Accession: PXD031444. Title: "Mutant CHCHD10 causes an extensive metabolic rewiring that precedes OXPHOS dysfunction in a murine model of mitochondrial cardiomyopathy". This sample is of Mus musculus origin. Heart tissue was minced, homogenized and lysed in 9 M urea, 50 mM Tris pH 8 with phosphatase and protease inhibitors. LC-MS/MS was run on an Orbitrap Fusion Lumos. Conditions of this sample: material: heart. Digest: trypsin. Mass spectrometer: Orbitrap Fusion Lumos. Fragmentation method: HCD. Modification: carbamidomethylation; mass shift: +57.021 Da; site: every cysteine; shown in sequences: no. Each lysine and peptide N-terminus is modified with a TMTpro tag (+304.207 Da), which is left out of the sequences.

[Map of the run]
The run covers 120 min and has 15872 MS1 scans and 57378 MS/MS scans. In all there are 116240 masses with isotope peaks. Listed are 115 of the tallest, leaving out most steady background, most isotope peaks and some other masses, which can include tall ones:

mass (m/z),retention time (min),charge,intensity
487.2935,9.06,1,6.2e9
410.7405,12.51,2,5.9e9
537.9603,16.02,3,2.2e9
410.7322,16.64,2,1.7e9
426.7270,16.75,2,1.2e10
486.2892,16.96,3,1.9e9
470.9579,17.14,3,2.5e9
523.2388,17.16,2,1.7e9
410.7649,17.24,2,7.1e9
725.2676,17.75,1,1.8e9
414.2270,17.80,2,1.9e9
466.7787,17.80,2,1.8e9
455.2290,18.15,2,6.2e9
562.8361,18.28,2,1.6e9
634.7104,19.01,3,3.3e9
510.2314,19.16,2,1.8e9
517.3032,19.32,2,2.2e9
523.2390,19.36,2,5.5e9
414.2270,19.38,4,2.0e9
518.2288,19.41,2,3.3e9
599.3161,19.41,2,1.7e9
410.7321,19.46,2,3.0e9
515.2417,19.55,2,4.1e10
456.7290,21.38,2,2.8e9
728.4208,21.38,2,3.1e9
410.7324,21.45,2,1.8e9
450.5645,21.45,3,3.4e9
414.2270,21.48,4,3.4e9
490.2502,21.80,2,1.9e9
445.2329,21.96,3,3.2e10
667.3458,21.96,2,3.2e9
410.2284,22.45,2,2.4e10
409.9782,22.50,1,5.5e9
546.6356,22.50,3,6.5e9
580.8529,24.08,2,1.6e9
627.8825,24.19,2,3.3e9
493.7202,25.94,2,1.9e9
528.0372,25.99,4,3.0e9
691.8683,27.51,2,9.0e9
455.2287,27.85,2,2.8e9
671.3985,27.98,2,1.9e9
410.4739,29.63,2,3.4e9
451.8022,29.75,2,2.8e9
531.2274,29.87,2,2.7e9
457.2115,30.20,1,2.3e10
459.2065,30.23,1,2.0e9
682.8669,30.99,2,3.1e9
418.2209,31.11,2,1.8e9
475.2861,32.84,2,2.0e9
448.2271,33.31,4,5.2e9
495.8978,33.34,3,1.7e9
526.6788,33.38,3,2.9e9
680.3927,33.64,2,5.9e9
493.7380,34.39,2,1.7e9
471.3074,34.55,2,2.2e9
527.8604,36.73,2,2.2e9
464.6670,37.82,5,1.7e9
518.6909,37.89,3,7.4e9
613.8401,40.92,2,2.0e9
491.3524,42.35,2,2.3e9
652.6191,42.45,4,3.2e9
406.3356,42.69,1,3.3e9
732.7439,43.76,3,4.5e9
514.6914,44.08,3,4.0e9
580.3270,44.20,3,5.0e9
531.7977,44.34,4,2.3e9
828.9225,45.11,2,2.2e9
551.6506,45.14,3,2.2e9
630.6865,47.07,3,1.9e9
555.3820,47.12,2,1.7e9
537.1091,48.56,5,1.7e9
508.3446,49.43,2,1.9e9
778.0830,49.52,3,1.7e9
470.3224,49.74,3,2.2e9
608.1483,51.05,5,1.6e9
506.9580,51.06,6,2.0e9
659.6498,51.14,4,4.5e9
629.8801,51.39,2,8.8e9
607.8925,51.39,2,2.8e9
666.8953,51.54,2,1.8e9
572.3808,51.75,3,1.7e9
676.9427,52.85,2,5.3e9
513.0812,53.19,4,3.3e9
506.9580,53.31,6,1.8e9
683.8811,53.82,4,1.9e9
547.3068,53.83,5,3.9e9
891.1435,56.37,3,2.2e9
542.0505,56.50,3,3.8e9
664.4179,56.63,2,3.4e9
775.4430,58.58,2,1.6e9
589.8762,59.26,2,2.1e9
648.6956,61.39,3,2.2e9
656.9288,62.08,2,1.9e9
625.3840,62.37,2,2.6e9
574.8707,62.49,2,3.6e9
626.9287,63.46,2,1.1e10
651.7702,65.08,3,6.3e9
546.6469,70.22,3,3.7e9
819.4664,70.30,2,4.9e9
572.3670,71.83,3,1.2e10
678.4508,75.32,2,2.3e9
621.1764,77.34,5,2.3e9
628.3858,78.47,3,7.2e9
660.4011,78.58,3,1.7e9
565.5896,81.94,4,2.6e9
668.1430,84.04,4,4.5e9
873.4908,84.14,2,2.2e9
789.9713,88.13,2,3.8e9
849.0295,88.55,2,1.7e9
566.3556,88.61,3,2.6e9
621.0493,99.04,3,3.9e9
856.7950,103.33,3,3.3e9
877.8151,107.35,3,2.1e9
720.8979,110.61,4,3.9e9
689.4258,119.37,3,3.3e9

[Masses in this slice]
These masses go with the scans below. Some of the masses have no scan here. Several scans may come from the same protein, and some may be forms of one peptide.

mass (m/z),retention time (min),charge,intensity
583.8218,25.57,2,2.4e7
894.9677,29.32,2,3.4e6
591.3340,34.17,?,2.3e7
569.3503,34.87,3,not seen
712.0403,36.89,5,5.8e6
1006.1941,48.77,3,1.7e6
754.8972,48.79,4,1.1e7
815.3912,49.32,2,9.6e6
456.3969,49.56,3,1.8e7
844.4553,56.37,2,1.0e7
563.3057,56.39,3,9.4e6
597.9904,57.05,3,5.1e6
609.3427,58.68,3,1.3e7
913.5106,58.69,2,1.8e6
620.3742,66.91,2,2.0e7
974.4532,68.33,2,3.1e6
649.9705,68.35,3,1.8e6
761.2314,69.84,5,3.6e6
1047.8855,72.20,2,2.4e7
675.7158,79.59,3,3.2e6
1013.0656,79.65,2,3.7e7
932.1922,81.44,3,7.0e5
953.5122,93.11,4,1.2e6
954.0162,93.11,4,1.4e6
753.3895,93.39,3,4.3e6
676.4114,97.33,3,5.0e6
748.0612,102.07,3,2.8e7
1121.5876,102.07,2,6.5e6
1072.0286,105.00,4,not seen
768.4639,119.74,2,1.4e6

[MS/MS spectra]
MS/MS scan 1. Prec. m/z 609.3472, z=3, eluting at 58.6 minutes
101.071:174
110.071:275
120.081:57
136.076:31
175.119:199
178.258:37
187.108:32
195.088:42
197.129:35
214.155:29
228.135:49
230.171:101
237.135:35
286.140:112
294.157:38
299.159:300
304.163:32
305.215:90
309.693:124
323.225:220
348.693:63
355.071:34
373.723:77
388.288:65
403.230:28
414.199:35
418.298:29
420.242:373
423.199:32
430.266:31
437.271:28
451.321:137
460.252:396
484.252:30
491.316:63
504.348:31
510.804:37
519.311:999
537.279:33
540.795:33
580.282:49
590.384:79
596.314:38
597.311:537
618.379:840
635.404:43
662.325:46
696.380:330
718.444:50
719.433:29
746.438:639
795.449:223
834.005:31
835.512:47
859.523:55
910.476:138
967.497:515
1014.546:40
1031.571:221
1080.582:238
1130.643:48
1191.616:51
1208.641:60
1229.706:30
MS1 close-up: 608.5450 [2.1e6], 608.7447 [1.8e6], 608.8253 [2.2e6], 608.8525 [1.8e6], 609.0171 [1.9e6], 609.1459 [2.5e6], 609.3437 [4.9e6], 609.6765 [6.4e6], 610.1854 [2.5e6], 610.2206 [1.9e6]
Ions assigned:
175.119  y1 +R
304.163  y2 +E
403.230  y3 +V
460.252  y4 +G
597.311  y5 +H
299.159  y5^2
696.380  y6 +V
348.693  y6^2
795.449  y7 +V
910.476  y8 +D
967.497  y9 +G
484.252  y9^2
1080.582  y10 +L
540.795  y10^2
1208.641  y11 +Q
420.242  b1 +D
519.311  b2 +V
618.379  b3 +V
746.438  b4 +Q
859.523  b5 +L
1031.571  b7 +GD
1130.643  b8 +V
1229.706  b9 +V
580.282  y5-NH3
1191.616  y11-NH3
596.314  y11-NH3^2
1014.546  b7-NH3
491.316  a2
590.384  a3
718.444  a4
195.088  int. HG
228.135  int. VQ
237.135  int. VH
286.140  int. LGD
294.157  int. VHG
414.199  int. QLGD
423.199  int. HGVE
101.071  imm(Q)
110.071  imm(H)
305.215  tag ion
Proposed sequence: DVVQLGDVVHGVER (prob. 90%)
From: NAD-dependent protein deacetylase sirtuin-3 (Sirt3, Q8R104)

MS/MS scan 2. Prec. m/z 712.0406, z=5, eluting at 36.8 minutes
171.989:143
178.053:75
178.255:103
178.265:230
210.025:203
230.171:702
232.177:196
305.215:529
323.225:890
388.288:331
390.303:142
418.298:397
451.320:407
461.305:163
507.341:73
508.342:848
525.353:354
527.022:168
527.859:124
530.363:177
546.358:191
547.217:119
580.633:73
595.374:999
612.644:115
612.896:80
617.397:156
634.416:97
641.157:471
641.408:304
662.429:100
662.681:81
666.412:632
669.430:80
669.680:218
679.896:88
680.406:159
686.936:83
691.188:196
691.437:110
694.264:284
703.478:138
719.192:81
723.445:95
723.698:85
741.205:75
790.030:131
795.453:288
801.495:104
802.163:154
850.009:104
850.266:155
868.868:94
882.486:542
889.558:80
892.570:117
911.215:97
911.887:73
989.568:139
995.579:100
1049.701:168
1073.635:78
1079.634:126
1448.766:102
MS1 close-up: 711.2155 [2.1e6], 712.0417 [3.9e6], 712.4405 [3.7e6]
Ions assigned:
451.320  y1 +K
508.342  y2 +G
595.374  y3 +S
666.412  y4 +A
795.453  y5 +E
882.486  y6 +S
995.579  y7 +L
1448.766  y11
989.568  y13^2 +PK
418.298  b1 +I
546.358  b2 +Q
617.397  b3 +A
1049.701  b4 +K
525.353  b4^2
790.030  b6^2 +PK
527.022  b6^3
703.478  b8^3 +PK
390.303  a1
530.363  int. KP
305.215  tag ion
Proposed sequence: IQAKPKPKPNQNLSEASGK (prob. 99%)
From: Synaptopodin (Synpo, Q8CC35)

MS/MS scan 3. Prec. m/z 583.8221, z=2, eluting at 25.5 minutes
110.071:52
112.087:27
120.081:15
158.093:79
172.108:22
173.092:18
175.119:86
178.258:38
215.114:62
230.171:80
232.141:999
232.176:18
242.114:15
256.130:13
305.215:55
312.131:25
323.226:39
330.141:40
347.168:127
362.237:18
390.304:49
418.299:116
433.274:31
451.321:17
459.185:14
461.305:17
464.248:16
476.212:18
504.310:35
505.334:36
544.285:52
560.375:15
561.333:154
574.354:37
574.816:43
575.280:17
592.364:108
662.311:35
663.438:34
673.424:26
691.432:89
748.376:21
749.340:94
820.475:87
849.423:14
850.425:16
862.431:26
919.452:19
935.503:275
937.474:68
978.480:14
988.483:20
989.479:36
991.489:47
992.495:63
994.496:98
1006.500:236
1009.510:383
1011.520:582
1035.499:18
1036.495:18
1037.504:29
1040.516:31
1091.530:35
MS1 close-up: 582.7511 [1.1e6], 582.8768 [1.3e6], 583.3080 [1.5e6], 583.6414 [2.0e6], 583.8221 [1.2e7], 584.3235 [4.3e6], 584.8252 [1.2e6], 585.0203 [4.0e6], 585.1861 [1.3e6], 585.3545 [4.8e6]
Ions assigned:
175.119  y1 +R
232.141  y2 +G
347.168  y3 +D
476.212  y4 +E
575.280  y5 +V
662.311  y6 +S
749.340  y7 +S
418.299  b1 +L
505.334  b2 +S
592.364  b3 +S
691.432  b4 +V
820.475  b5 +E
935.503  b6 +D
158.093  y1-NH3
215.114  y2-NH3
330.141  y3-NH3
459.185  y4-NH3
574.354  b3-H2O
673.424  b4-H2O
390.304  a1
663.438  a4
574.816  p-H2O^2
112.087  imm(R-NH3)
305.215  tag ion
Proposed sequence: LSSVEDGR (prob. 99%)
From: Collagen alpha-1(XV) chain (Col15a1, O35206)

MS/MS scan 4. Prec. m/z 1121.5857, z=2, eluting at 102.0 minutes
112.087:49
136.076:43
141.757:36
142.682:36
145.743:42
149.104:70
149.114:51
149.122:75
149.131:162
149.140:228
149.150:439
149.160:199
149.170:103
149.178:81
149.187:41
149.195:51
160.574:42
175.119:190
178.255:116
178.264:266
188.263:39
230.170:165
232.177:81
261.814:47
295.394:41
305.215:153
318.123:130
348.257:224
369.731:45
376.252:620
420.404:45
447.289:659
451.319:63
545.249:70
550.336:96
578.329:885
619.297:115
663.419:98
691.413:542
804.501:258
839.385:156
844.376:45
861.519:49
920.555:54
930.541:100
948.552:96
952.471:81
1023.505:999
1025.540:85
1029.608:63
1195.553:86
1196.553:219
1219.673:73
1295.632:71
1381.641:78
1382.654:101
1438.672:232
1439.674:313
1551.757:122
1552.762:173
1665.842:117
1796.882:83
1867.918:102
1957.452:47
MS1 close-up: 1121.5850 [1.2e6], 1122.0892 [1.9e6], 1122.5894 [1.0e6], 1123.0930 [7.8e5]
Ions assigned:
175.119  y1 +R
619.297  y5
839.385  y7 +GY
952.471  y8 +L
1023.505  y9 +A
1195.553  y11 +GD
1438.672  y14 +GSV
1551.757  y15 +L
376.252  b1 +A
447.289  b2 +A
578.329  b3 +M
691.413  b4 +L
804.501  b5 +L
861.519  b6 +G
948.552  b7 +S
1219.673  b10 +VGD
318.123  y2-NH3
545.249  y4-NH3
930.541  b7-H2O
1029.608  b8-H2O
348.257  a1
550.336  a3
663.419  a4
920.555  a7
112.087  imm(R-NH3)
136.076  imm(Y)
305.215  tag ion
1439.674  y14 M+1
1552.762  y15 M+1
Proposed sequence: AAMLLGSVGDALGYGNICR (prob. 99%)
From: Inactive ADP-ribosyltransferase ARH2 (Adprhl1, Q8BGK2)

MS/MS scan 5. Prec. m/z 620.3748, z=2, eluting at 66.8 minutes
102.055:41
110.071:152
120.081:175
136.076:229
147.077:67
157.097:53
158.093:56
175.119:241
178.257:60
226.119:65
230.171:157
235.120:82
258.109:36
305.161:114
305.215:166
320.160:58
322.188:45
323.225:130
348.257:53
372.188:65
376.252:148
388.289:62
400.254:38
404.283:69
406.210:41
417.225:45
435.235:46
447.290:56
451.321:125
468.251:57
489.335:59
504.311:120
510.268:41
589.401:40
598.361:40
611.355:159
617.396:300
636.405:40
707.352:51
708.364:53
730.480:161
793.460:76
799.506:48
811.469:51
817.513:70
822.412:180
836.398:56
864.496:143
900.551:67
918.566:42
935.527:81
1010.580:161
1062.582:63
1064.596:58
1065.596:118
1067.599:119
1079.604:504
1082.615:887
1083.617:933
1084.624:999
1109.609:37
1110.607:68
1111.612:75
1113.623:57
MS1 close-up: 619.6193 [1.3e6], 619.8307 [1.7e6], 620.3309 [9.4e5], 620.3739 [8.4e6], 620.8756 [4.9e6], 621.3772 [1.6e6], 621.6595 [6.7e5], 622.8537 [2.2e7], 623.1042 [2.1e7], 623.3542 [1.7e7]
Ions assigned:
175.119  y1 +R
322.188  y2 +F
510.268  y4 +ST
793.460  y7 +GLL
864.496  y8 +A
376.252  b1 +A
447.290  b2 +A
504.311  b3 +G
617.396  b4 +L
730.480  b5 +L
817.513  b6 +S
918.566  b7 +T
158.093  y1-NH3
305.161  y2-NH3
406.210  y3-NH3
799.506  b6-H2O
900.551  b7-H2O
348.257  a1
589.401  a4
120.081  imm(F)
305.215  tag ion
Proposed sequence: AAGLLSTFR (prob. 99%)
From: Collagen alpha-1(XV) chain (Col15a1, O35206)

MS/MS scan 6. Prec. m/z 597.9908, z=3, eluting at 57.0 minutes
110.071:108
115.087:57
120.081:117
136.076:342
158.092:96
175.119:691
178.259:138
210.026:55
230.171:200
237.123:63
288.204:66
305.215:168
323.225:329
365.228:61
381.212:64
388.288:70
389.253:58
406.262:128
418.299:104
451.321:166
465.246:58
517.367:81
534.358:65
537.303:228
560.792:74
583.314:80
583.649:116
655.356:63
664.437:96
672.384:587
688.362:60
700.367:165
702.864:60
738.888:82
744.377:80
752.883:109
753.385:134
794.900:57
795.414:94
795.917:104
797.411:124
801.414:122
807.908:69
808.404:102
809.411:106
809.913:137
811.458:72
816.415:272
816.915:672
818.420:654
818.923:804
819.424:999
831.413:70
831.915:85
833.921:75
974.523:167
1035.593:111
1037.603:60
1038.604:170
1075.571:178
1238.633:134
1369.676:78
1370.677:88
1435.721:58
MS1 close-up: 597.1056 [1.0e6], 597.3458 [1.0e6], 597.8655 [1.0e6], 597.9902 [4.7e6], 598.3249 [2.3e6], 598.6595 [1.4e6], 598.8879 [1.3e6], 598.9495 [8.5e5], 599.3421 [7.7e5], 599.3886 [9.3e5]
Ions assigned:
175.119  y1 +R
288.204  y2 +I
389.253  y3 +T
672.384  y5 +PW
406.262  b1 +T
537.303  b2 +M
700.367  b3 +Y
801.414  b4 +T
560.792  b6^2 +YR
752.883  b9^2 +PWT
158.092  y1-NH3
655.356  y5-NH3
811.458  y6-NH3
974.523  y7-NH3
1075.571  y8-NH3
1238.633  y9-NH3
1369.676  y10-NH3
136.076  imm(Y)
305.215  tag ion
753.385  b9^2 M+1
1370.677  y10-NH3 M+1
Proposed sequence: TMYTYRPWTIR (prob. 99%)
From: Methylmalonyl-CoA mutase, mitochondrial (Mmut, P16332)

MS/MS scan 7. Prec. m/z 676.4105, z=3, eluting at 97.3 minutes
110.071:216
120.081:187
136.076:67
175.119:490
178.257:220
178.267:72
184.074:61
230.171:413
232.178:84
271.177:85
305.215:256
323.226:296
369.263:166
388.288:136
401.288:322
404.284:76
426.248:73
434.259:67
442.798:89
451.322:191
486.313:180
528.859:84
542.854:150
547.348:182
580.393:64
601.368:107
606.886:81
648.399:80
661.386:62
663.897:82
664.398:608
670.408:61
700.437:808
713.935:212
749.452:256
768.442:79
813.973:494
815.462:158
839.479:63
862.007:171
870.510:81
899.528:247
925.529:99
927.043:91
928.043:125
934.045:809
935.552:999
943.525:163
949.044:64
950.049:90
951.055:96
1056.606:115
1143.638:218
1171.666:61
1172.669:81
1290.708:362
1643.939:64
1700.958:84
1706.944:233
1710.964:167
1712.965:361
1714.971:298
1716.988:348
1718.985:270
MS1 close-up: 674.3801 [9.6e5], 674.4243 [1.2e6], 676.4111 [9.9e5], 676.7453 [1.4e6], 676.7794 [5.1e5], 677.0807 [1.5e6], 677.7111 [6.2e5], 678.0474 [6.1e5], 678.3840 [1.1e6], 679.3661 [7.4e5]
Ions assigned:
175.119  y1 +R
401.288  y3 +LL
601.368  y5 +AE
700.437  y6 +V
815.462  y7 +D
943.525  y8 +Q
1056.606  y9 +L
1143.638  y10 +S
1290.708  y11 +F
369.263  b1^2 +K
442.798  b2^2 +F
486.313  b3^2 +S
542.854  b4^2 +L
606.886  b5^2 +Q
664.398  b6^2 +D
713.935  b7^2 +V
749.452  b8^2 +A
813.973  b9^2 +E
870.510  b10^2 +L
271.177  y2-NH3
862.007  b10-NH3^2
670.408  p-H2O^3
120.081  imm(F)
305.215  tag ion
Proposed sequence: KFSLQDVAELLR (prob. 99%)
From: NAD-dependent protein deacetylase sirtuin-3 (Sirt3, Q8R104)

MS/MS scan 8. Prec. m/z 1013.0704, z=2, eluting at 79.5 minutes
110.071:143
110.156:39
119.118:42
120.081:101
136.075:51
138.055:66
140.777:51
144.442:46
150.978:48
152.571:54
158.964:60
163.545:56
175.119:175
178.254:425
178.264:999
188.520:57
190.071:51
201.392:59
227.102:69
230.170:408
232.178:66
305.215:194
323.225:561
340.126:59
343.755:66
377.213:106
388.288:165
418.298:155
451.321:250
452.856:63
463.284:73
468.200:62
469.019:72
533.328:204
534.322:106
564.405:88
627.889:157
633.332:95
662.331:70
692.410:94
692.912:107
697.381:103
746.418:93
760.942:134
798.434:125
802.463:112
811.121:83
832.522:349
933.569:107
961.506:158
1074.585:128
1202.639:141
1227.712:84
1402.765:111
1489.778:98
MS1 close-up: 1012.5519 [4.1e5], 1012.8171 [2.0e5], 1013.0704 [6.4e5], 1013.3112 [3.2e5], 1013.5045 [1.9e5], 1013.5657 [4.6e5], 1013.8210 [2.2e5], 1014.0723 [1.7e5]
Ions assigned:
451.321  y1 +K
564.405  y2 +L
832.522  y5 +PGN
933.569  y6 +T
1227.712  y8 +FF
746.418  y10^2 +YT
463.284  b2 +GT
534.322  b3 +A
697.381  b4 +Y
798.434  b5 +T
120.081  imm(F)
136.075  imm(Y)
305.215  tag ion
Proposed sequence: GTAYTFFTPGNLK (prob. 99%)
From: Probable ATP-dependent RNA helicase DDX17 (Ddx17, Q501J6)

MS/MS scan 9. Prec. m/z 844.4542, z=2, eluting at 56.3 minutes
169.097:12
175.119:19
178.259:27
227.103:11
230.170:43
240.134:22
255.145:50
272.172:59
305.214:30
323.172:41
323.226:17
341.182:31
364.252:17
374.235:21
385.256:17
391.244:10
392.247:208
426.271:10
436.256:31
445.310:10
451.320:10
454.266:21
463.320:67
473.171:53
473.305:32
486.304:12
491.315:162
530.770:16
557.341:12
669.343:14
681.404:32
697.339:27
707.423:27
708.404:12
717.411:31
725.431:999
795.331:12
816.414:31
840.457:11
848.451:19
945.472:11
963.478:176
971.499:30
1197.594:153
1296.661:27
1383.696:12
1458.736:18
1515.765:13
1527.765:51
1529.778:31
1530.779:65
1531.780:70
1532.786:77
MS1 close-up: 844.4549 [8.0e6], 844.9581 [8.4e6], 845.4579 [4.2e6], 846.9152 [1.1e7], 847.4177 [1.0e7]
Ions assigned:
175.119  y1 +R
272.172  y2 +P
385.256  y3 +I
486.304  y4 +T
557.341  y5 +A
725.431  y7 +PA
840.457  y8 +D
971.499  y9 +M
1197.594  y11 +PE
1296.661  y12 +V
392.247  b1 +S
491.315  b2 +V
717.411  b4 +PE
848.451  b5 +M
963.478  b6 +D
255.145  y2-NH3
707.423  y7-H2O
708.404  y7-NH3
473.305  b2-H2O
945.472  b6-H2O
364.252  a1
463.320  a2
169.097  int. PA
227.103  int. PE
240.134  int. PAA
341.182  int. PAAT
454.266  int. PAATI
473.171  int. PEMD
305.214  tag ion
Proposed sequence: SVPEMDPAATIPR (prob. 99%)
From: TOM1-like protein 2 (Tom1l2, Q5SRX1)

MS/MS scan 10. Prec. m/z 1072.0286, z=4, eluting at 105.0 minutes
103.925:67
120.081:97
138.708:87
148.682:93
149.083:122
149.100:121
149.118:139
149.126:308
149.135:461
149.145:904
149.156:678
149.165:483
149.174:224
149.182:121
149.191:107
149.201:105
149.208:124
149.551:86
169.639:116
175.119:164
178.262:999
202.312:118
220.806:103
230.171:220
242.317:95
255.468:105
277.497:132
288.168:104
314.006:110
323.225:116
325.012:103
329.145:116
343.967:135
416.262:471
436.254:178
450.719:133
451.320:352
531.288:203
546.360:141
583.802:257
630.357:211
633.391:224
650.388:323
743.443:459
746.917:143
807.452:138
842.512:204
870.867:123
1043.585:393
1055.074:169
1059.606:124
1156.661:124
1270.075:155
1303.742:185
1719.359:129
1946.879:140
Ions assigned:
175.119  y1 +R
416.262  y3 +LQ
531.288  y4 +D
630.357  y5 +V
743.443  y6 +I
842.512  y7 +V
1043.585  y9 +NS
1156.661  y10 +L
1303.742  y11 +F
546.360  b2 +QL
633.391  b3 +S
807.452  b5 +SS
329.145  int. QAE
120.081  imm(F)
Proposed sequence: QLSSSSGNTDAQAEEDERAQESQIDFLNSVIVDLQR via the M+1 peak (prob. 65%); QLSSSSGNTDAQ[Deamidated]AEEDERAQESQIDFLNSVIVDLQR (prob. 10%); QLSSSSGNTDAQAEEDERAQ[Deamidated]ESQIDFLNSVIVDLQR (prob. 10%); QLSSSSGN[Deamidated]TDAQAEEDERAQESQIDFLNSVIVDLQR (prob. 5%)
From: CAP-Gly domain-containing linker protein 1 (Clip1, Q922J3)

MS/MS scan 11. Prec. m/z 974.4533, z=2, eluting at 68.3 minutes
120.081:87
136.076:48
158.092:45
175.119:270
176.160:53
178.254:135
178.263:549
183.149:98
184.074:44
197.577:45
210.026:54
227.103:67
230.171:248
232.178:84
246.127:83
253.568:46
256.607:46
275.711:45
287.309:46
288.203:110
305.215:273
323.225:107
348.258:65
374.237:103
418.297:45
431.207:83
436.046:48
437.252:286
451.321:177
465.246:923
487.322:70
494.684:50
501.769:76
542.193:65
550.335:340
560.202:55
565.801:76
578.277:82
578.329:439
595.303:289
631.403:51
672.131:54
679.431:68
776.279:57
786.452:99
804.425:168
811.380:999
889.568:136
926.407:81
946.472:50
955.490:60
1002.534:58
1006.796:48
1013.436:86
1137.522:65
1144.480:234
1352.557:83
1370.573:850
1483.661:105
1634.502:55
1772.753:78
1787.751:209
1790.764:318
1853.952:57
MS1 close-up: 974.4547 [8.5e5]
Ions assigned:
175.119  y1 +R
288.203  y2 +I
595.303  y4 +FC
811.380  y6 +SE
926.407  y7 +D
1013.436  y8 +S
1144.480  y9 +M
1370.573  y11 +PE
1483.661  y12 +I
465.246  b1 +C
578.329  b2 +I
804.425  b4 +PE
1137.522  b7 +MSD
158.092  y1-NH3
431.207  y3-NH3
578.277  y4-NH3
1352.557  y11-H2O
437.252  a1
550.335  a2
227.103  int. PE
560.202  int. PEMSD
120.081  imm(F)
305.215  tag ion
Proposed sequence: CIPEMSDSEFCIR (prob. 99%)
From: Proteasome assembly chaperone 2 (Psmg2, Q9EST4)

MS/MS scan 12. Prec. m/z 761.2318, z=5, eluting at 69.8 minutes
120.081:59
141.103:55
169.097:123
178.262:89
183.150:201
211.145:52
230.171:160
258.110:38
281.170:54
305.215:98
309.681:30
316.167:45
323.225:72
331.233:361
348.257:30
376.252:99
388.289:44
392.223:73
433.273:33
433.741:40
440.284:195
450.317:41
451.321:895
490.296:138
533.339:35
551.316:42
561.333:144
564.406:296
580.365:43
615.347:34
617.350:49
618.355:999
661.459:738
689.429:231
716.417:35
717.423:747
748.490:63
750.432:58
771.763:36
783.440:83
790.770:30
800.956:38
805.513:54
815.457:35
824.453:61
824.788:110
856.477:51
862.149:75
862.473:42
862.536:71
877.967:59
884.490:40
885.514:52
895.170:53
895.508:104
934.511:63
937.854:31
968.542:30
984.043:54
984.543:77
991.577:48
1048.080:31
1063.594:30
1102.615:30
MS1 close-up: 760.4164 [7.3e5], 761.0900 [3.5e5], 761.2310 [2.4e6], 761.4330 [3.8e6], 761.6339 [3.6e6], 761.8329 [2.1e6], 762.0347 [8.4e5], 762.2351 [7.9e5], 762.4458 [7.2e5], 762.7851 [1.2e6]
Ions assigned: no assignments
Proposed sequence: unknown

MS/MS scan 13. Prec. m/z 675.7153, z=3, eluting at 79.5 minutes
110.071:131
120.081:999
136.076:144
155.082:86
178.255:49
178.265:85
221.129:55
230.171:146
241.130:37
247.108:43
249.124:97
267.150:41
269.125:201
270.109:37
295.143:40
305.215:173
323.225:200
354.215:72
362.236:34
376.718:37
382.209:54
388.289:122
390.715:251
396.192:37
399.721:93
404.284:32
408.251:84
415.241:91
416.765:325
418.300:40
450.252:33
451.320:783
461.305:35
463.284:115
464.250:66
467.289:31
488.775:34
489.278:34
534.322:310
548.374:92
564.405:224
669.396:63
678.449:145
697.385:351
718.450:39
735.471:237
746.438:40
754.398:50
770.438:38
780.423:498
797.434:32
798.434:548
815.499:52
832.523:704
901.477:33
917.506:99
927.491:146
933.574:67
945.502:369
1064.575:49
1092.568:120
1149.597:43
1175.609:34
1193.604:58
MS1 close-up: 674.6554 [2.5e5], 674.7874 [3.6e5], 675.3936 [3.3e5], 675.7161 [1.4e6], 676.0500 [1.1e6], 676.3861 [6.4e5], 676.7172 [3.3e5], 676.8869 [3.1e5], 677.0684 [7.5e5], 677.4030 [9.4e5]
The same neutral mass as scan 8, in a different charge state and at about the same time. Recurring here: scan 8's b2, b3, b4, b5, y1, y2, y5 and y6.
Ions assigned:
451.320  y1 +K
564.405  y2 +L
678.449  y3 +N
735.471  y4 +G
832.523  y5 +P
416.765  y5^2
933.574  y6 +T
467.289  y6^2
362.236  b1 +G
463.284  b2 +T
534.322  b3 +A
697.385  b4 +Y
798.434  b5 +T
945.502  b6 +F
1092.568  b7 +F
718.450  y4-NH3
815.499  y5-NH3
408.251  y5-NH3^2
780.423  b5-H2O
927.491  b6-H2O
1175.609  b8-H2O
770.438  a5
917.506  a6
1064.575  a7
155.082  int. PG
221.129  int. TF-CO
249.124  int. TF
267.150  int. FF-CO
269.125  int. PGN
295.143  int. FF
382.209  int. PGNL
396.192  int. TFF
120.081  imm(F)
136.076  imm(Y)
305.215  tag ion
Proposed sequence: GTAYTFFTPGNLK (prob. 99%)
From: Probable ATP-dependent RNA helicase DDX17 (Ddx17, Q501J6)

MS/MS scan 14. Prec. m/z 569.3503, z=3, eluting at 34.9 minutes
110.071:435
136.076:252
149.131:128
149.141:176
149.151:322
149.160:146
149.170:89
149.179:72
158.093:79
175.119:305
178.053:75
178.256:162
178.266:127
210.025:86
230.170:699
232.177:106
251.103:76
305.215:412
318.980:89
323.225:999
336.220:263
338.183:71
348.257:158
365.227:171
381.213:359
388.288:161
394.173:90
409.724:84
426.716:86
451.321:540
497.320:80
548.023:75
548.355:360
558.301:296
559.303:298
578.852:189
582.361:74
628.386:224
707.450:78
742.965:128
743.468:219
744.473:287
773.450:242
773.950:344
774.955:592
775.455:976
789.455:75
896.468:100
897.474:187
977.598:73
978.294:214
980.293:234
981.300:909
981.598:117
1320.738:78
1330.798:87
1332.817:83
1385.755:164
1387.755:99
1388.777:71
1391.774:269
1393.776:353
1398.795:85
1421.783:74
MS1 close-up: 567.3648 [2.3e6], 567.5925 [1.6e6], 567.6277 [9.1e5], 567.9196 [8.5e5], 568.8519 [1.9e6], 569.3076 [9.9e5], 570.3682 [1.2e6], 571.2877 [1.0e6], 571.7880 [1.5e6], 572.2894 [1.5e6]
Ions assigned:
175.119  y1 +R
338.183  y2 +Y
497.320  b4^2
578.852  b5^2 +Y
628.386  b6^2 +V
158.093  y1-NH3
348.257  a1
136.076  imm(Y)
305.215  tag ion
Proposed sequence: AKQGYVIYR (prob. 90%)
From: Large ribosomal subunit protein eL15 (Rpl15, Q9CZM2)

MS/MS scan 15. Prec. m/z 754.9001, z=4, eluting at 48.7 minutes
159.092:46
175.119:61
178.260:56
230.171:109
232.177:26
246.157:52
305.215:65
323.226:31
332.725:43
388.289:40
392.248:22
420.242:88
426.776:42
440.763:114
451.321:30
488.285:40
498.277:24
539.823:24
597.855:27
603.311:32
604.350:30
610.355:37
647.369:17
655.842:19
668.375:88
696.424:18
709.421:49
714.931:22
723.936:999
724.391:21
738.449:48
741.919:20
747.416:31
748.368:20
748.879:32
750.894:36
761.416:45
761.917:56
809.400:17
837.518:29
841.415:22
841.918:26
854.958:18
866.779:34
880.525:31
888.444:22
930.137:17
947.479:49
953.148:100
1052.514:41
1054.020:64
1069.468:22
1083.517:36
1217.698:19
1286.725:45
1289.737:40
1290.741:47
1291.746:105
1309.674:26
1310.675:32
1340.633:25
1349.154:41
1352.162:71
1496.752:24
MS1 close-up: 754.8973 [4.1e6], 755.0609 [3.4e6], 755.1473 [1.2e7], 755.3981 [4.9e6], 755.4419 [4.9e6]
Ions assigned:
175.119  y1 +R
332.725  y3^2 +GK
880.525  y5 +SE
440.763  y5^2
498.277  y6^2 +D
1309.674  y9 +NAE
841.415  y11^2 +WW
420.242  b1 +D
426.776  b2^2 +K
539.823  b4^2 +PE
604.350  b5^2 +E
668.375  b6^2 +Q
761.416  b7^2 +W
392.248  a1
159.092  imm(W)
305.215  tag ion
761.917  b7^2 M+1
841.918  y11^2 M+1
1310.675  y9 M+1
Proposed sequence: DKPEEQWWNAEDSEGKR (prob. 99%)
From: Adapter molecule crk (Crk, Q64010)
Apparently also in the isolation window: NLDKDMYGDDLEAR/3 at m/z 755.06, with y2 246.157, y4 488.285, y5 603.311, b3 647.369, y9 1069.468

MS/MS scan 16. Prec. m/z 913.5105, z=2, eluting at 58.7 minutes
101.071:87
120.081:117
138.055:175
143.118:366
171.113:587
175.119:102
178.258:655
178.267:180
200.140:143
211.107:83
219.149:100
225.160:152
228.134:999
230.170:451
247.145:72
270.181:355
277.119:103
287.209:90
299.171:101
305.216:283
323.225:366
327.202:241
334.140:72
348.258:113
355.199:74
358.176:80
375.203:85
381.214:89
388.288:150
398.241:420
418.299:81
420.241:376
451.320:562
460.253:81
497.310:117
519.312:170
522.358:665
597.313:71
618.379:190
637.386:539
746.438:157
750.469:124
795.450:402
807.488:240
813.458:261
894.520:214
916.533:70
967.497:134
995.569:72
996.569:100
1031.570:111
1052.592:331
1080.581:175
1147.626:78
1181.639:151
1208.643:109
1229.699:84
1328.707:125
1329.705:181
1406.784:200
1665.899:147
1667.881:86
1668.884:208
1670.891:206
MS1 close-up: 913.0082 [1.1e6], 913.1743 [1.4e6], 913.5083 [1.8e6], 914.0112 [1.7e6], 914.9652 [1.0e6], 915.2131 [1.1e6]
Same neutral mass as scan 1, at another charge and at about the same time. The peaks in common include scan 1's b9, y1, y4, y5, y7, y9, y10 and y11.
Ions assigned:
175.119  y1 +R
460.253  y4 +GVE
597.313  y5 +H
795.450  y7 +VV
967.497  y9 +GD
1080.581  y10 +L
1208.643  y11 +Q
1406.784  y13 +VV
420.241  b1 +D
519.312  b2 +V
618.379  b3 +V
746.438  b4 +Q
1031.570  b7 +LGD
1229.699  b9 +VV
101.071  imm(Q)
305.216  tag ion
Proposed sequence: DVVQLGDVVHGVER (prob. 99%)
From: NAD-dependent protein deacetylase sirtuin-3 (Sirt3, Q8R104)

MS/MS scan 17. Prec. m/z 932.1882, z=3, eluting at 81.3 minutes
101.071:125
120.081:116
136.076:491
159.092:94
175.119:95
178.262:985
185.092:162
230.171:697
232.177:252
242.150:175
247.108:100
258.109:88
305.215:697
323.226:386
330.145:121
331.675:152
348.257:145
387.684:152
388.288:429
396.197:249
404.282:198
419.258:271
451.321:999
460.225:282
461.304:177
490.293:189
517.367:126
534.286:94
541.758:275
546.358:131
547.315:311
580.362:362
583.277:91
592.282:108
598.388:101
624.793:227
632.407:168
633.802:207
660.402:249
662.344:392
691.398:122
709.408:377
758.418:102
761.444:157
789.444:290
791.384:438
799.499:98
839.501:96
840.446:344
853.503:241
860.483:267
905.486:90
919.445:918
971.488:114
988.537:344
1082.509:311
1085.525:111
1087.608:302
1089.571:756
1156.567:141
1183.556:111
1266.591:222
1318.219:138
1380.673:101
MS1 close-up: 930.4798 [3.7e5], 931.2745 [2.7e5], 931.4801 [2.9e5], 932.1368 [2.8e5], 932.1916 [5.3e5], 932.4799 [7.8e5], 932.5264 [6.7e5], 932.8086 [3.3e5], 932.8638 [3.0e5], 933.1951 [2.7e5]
Ions assigned:
451.321  y1 +K
598.388  y2 +F
758.418  y3 +C
905.486  y4 +F
1089.571  y6 +PS
761.444  y7^2 +K
419.258  b1 +N
490.293  b2 +A
547.315  b3 +G
660.402  b4 +I
789.444  b5 +E
860.483  b6 +A
988.537  b7 +Q
1087.608  b8 +V
853.503  b10^2 +WK
632.407  a4
242.150  int. AGI
101.071  imm(Q)
120.081  imm(F)
159.092  imm(W)
305.215  tag ion
Proposed sequence: NAGIEAQVWKPSFCFK (prob. 99%)
From: Synaptopodin (Synpo, Q8CC35)
Apparently also in the isolation window: DNQEQYTTIQIANMMEEK/3 at m/z 932.14, with b2 534.286, y2 580.362, b3 662.344, y3 709.408, b4 791.384, y4 840.446, b5 919.445, y5 971.488, b6 1082.509, y6 1085.525, y7 1156.567, b7 1183.556

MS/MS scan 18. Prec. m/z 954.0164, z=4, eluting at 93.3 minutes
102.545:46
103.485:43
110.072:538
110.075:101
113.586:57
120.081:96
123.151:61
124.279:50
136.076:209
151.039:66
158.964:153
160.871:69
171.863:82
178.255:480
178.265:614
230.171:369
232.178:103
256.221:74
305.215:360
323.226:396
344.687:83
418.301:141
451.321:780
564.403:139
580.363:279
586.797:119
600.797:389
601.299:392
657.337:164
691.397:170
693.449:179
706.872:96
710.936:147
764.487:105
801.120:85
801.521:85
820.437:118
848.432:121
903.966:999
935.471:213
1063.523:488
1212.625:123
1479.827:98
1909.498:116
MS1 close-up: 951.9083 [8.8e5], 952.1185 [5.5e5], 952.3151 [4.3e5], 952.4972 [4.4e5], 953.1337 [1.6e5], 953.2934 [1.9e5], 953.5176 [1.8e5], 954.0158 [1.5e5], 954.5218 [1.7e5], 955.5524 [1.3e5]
Ions assigned:
451.321  y1 +K
564.403  y2 +I
693.449  y3 +E
764.487  y4 +A
418.301  b1 +L
691.397  b4 +DSA
820.437  b5 +E
935.471  b6 +D
1063.523  b7 +Q
600.797  b8^2 +H
657.337  b9^2 +L
706.872  b10^2 +V
110.072  imm(H)
305.215  tag ion
601.299  b8^2 M+1
Proposed sequence: LDSAEDQHLVEMEDTLNKLQEAEIK via the M+2 peak (prob. 95%)
From: CAP-Gly domain-containing linker protein 1 (Clip1, Q922J3)

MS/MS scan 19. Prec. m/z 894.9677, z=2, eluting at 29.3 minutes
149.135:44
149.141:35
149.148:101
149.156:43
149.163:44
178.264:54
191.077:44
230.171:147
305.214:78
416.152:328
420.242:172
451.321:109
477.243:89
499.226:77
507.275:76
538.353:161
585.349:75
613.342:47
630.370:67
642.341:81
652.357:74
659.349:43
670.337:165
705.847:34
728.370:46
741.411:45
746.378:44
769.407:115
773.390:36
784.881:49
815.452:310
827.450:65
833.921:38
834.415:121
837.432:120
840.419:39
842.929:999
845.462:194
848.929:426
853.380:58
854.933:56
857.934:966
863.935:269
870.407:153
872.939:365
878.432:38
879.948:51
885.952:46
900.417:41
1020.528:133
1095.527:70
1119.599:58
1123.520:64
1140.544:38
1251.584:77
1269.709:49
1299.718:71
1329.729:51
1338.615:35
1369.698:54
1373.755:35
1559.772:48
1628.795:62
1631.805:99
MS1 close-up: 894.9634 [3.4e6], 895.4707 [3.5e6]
Ions assigned: no assignments
Proposed sequence: unknown

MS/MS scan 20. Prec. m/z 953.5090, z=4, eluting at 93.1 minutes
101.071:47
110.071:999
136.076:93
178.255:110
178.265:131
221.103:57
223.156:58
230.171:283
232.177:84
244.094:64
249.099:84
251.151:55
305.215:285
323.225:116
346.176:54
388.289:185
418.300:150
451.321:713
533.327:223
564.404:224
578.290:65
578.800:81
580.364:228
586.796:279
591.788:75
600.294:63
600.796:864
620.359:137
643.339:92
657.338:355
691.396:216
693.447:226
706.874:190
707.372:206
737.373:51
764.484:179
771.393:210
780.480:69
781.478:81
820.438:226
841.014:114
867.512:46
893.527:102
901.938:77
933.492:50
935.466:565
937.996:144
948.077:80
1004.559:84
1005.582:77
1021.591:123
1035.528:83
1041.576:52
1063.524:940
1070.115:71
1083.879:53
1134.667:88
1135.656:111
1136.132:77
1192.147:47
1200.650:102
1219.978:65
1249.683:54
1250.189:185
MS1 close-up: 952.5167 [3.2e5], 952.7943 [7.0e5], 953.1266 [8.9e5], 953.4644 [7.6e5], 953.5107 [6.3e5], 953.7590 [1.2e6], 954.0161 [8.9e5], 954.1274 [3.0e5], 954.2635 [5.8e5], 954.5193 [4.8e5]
Ions assigned:
451.321  y1 +K
564.404  y2 +I
693.447  y3 +E
764.484  y4 +A
893.527  y5 +E
1021.591  y6 +Q
1134.667  y7 +L
841.014  y9^2 +NK
948.077  y11^2 +TL
1070.115  y13^2 +ED
1249.683  y16^2 +VEM
418.300  b1 +L
533.327  b2 +D
620.359  b3 +S
691.396  b4 +A
820.438  b5 +E
935.466  b6 +D
1063.524  b7 +Q
600.796  b8^2 +H
657.338  b9^2 +L
706.874  b10^2 +V
771.393  b11^2 +E
1004.559  y6-NH3
591.788  b8-H2O^2
1035.528  a7
223.156  int. HL-CO
244.094  int. DQ
251.151  int. HL
101.071  imm(Q)
110.071  imm(H)
305.215  tag ion
707.372  b10^2 M+1
Proposed sequence: LDSAEDQHLVEMEDTLNKLQEAEIK (prob. 90%)
From: CAP-Gly domain-containing linker protein 1 (Clip1, Q922J3)

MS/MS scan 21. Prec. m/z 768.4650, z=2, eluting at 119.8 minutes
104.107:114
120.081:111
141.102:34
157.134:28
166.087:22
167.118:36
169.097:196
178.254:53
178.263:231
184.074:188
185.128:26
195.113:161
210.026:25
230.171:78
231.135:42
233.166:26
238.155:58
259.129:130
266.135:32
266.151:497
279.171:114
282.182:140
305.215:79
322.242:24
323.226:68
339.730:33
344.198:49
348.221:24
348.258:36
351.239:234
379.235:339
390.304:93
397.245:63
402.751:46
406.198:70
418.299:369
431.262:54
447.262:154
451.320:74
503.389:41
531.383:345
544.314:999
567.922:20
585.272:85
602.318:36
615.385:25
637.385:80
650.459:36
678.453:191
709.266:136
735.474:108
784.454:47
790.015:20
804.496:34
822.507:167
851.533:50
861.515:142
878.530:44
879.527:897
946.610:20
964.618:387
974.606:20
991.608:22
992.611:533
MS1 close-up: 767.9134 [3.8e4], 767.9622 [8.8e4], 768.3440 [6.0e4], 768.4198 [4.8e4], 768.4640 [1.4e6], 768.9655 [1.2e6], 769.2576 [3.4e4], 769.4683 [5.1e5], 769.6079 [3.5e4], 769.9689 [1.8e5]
Ions assigned:
166.087  y1 +F
279.171  y2 +L
447.262  y4 +PA
544.314  y5 +P
418.299  b1 +L
531.383  b2 +L
678.453  b3 +F
735.474  b4 +G
822.507  b5 +S
879.527  b6 +G
992.611  b7 +L
804.496  b5-H2O
861.515  b6-H2O
974.606  b7-H2O
390.304  a1
503.389  a2
650.459  a3
851.533  a6
964.618  a7
141.102  int. PA-CO
157.134  int. AL-CO
167.118  int. PP-CO
169.097  int. PA
185.128  int. AL
195.113  int. PP
266.151  int. PPA
282.182  int. PAL
379.235  int. LPPA
120.081  imm(F)
305.215  tag ion
Proposed sequence: LLFGSGLPPALF (prob. 99%)
From: Proteasome assembly chaperone 2 (Psmg2, Q9EST4)

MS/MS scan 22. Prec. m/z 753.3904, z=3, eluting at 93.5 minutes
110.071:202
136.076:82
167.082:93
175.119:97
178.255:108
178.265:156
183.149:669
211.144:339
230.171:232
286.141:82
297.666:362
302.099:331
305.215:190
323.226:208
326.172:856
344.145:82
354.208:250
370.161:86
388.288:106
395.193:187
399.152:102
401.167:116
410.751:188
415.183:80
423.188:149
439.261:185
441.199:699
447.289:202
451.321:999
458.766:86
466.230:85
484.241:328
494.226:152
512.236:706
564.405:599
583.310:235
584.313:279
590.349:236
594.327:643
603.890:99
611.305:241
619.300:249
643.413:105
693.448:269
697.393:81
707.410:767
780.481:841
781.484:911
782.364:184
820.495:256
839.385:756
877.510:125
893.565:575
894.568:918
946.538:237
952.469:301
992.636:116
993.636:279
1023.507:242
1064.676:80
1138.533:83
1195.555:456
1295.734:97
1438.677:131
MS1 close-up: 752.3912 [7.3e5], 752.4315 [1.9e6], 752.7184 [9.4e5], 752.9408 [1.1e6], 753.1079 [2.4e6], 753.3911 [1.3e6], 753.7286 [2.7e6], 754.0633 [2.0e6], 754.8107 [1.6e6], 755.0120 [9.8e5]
Relative to scan 4, this peptide measures about 15.99 Da heavier. The peaks in common include that scan's b2, y1, y5, y7, y8, y9, y11 and y14. Shifted by that mass: scan 4's b3 to 594.327, b4 to 707.410, b5 to 820.495, b6 to 877.510.
Ions assigned:
175.119  y1 +R
619.300  y5
782.364  y6 +Y
839.385  y7 +G
952.469  y8 +L
1023.507  y9 +A
1138.533  y10 +D
1195.555  y11 +G
1438.677  y14 +GSV
447.289  b2 +AA
594.327  b3 +M[Oxidation]
707.410  b4 +L
820.495  b5 +L
877.510  b6 +G
643.413  b4-CH4SO
946.538  b7-H2O
136.076  imm(Y)
305.215  tag ion
Proposed sequence: AAM[Oxidation]LLGSVGDALGYGNICR (prob. 99%)
From: Inactive ADP-ribosyltransferase ARH2 (Adprhl1, Q8BGK2)

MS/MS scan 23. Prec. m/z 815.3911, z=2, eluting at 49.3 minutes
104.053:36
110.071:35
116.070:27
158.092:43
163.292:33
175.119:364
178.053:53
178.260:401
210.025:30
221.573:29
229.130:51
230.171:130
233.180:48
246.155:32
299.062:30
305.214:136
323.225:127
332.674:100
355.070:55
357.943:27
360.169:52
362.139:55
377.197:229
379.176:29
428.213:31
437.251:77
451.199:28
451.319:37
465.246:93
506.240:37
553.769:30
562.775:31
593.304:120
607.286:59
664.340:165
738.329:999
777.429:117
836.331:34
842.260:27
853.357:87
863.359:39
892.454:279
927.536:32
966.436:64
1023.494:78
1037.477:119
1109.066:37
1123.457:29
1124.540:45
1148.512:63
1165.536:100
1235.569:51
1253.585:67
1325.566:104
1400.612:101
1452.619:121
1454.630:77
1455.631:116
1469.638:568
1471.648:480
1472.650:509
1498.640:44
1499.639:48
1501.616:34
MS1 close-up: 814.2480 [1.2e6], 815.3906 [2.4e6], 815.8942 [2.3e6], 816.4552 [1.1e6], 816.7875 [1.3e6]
Ions assigned:
175.119  y1 +R
246.155  y2 +A
377.197  y3 +M
506.240  y4 +E
607.286  y5 +T
738.329  y6 +M
853.357  y7 +D
966.436  y8 +L
1037.477  y9 +A
1165.536  y10 +Q
465.246  b1 +C
593.304  b2 +Q
664.340  b3 +A
777.429  b4 +L
892.454  b5 +D
1023.494  b6 +M
1124.540  b7 +T
1253.585  b8 +E
158.092  y1-NH3
229.130  y2-NH3
360.169  y3-NH3
836.331  y7-NH3
1148.512  y10-NH3
1235.569  b8-H2O
437.251  a1
362.139  int. MTE
428.213  int. QALD
104.053  imm(M)
305.214  tag ion
Proposed sequence: CQALDMTEMAR (prob. 99%)
From: Kininogen-1 (Kng1, O08677)

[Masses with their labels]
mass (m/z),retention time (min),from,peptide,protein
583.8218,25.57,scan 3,LSSVEDGR,Col15a1
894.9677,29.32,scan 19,no label,-
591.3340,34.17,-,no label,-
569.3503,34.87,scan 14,AKQGYVIYR,Rpl15
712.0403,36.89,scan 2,IQAKPKPKPNQNLSEASGK,Synpo
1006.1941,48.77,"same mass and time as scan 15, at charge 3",DKPEEQWWNAEDSEGKR,Crk
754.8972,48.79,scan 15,DKPEEQWWNAEDSEGKR,Crk
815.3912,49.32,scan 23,CQALDMTEMAR,Kng1
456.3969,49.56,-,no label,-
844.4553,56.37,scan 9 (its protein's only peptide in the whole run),SVPEMDPAATIPR,Tom1l2 (rests on one peptide)
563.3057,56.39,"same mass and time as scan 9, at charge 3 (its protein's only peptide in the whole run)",SVPEMDPAATIPR,Tom1l2 (rests on one peptide)
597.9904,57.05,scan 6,TMYTYRPWTIR,Mmut
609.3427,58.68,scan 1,DVVQLGDVVHGVER,Sirt3
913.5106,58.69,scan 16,DVVQLGDVVHGVER,Sirt3
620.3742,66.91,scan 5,AAGLLSTFR,Col15a1
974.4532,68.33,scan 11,CIPEMSDSEFCIR,Psmg2
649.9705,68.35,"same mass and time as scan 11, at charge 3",CIPEMSDSEFCIR,Psmg2
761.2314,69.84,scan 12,no label,-
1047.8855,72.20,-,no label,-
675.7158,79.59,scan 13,GTAYTFFTPGNLK,Ddx17
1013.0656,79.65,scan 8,GTAYTFFTPGNLK,Ddx17
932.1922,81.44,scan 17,NAGIEAQVWKPSFCFK,Synpo
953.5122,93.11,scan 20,LDSAEDQHLVEMEDTLNKLQEAEIK,Clip1
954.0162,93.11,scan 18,LDSAEDQHLVEMEDTLNKLQEAEIK via the M+2 peak,Clip1
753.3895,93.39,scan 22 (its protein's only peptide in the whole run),AAM[Oxidation]LLGSVGDALGYGNICR,Adprhl1 (rests on one peptide)
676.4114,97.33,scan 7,KFSLQDVAELLR,Sirt3
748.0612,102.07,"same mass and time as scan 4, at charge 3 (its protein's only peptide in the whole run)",AAMLLGSVGDALGYGNICR,Adprhl1 (rests on one peptide)
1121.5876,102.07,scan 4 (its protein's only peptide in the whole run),AAMLLGSVGDALGYGNICR,Adprhl1 (rests on one peptide)
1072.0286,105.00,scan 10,QLSSSSGNTDAQAEEDERAQESQIDFLNSVIVDLQR via the M+1 peak (uncertain),Clip1
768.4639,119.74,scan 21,LLFGSGLPPALF,Psmg2

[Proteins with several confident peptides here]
- Scans 1, 7 and 16: 2 peptides of NAD-dependent protein deacetylase sirtuin-3 (Sirt3, Q8R104). These scans cover residues 57-68 and 294-307 of its 334 residues.
- Scans 2 and 17: 2 peptides of Synaptopodin (Synpo, Q8CC35). These scans cover residues 692-710 and 914-929 of its 929 residues.
- Scans 3 and 5: 2 peptides of Collagen alpha-1(XV) chain (Col15a1, O35206). These scans cover residues 124-131 and 1222-1230 of its 1367 residues.
- Scans 10, 18 and 20: 2 peptides of CAP-Gly domain-containing linker protein 1 (Clip1, Q922J3). These scans cover residues 670-694 and 1253-1288 of its 1391 residues.
- Scans 11 and 21: 2 peptides of Proteasome assembly chaperone 2 (Psmg2, Q9EST4). These scans cover residues 168-180 and 253-264 of its 264 residues.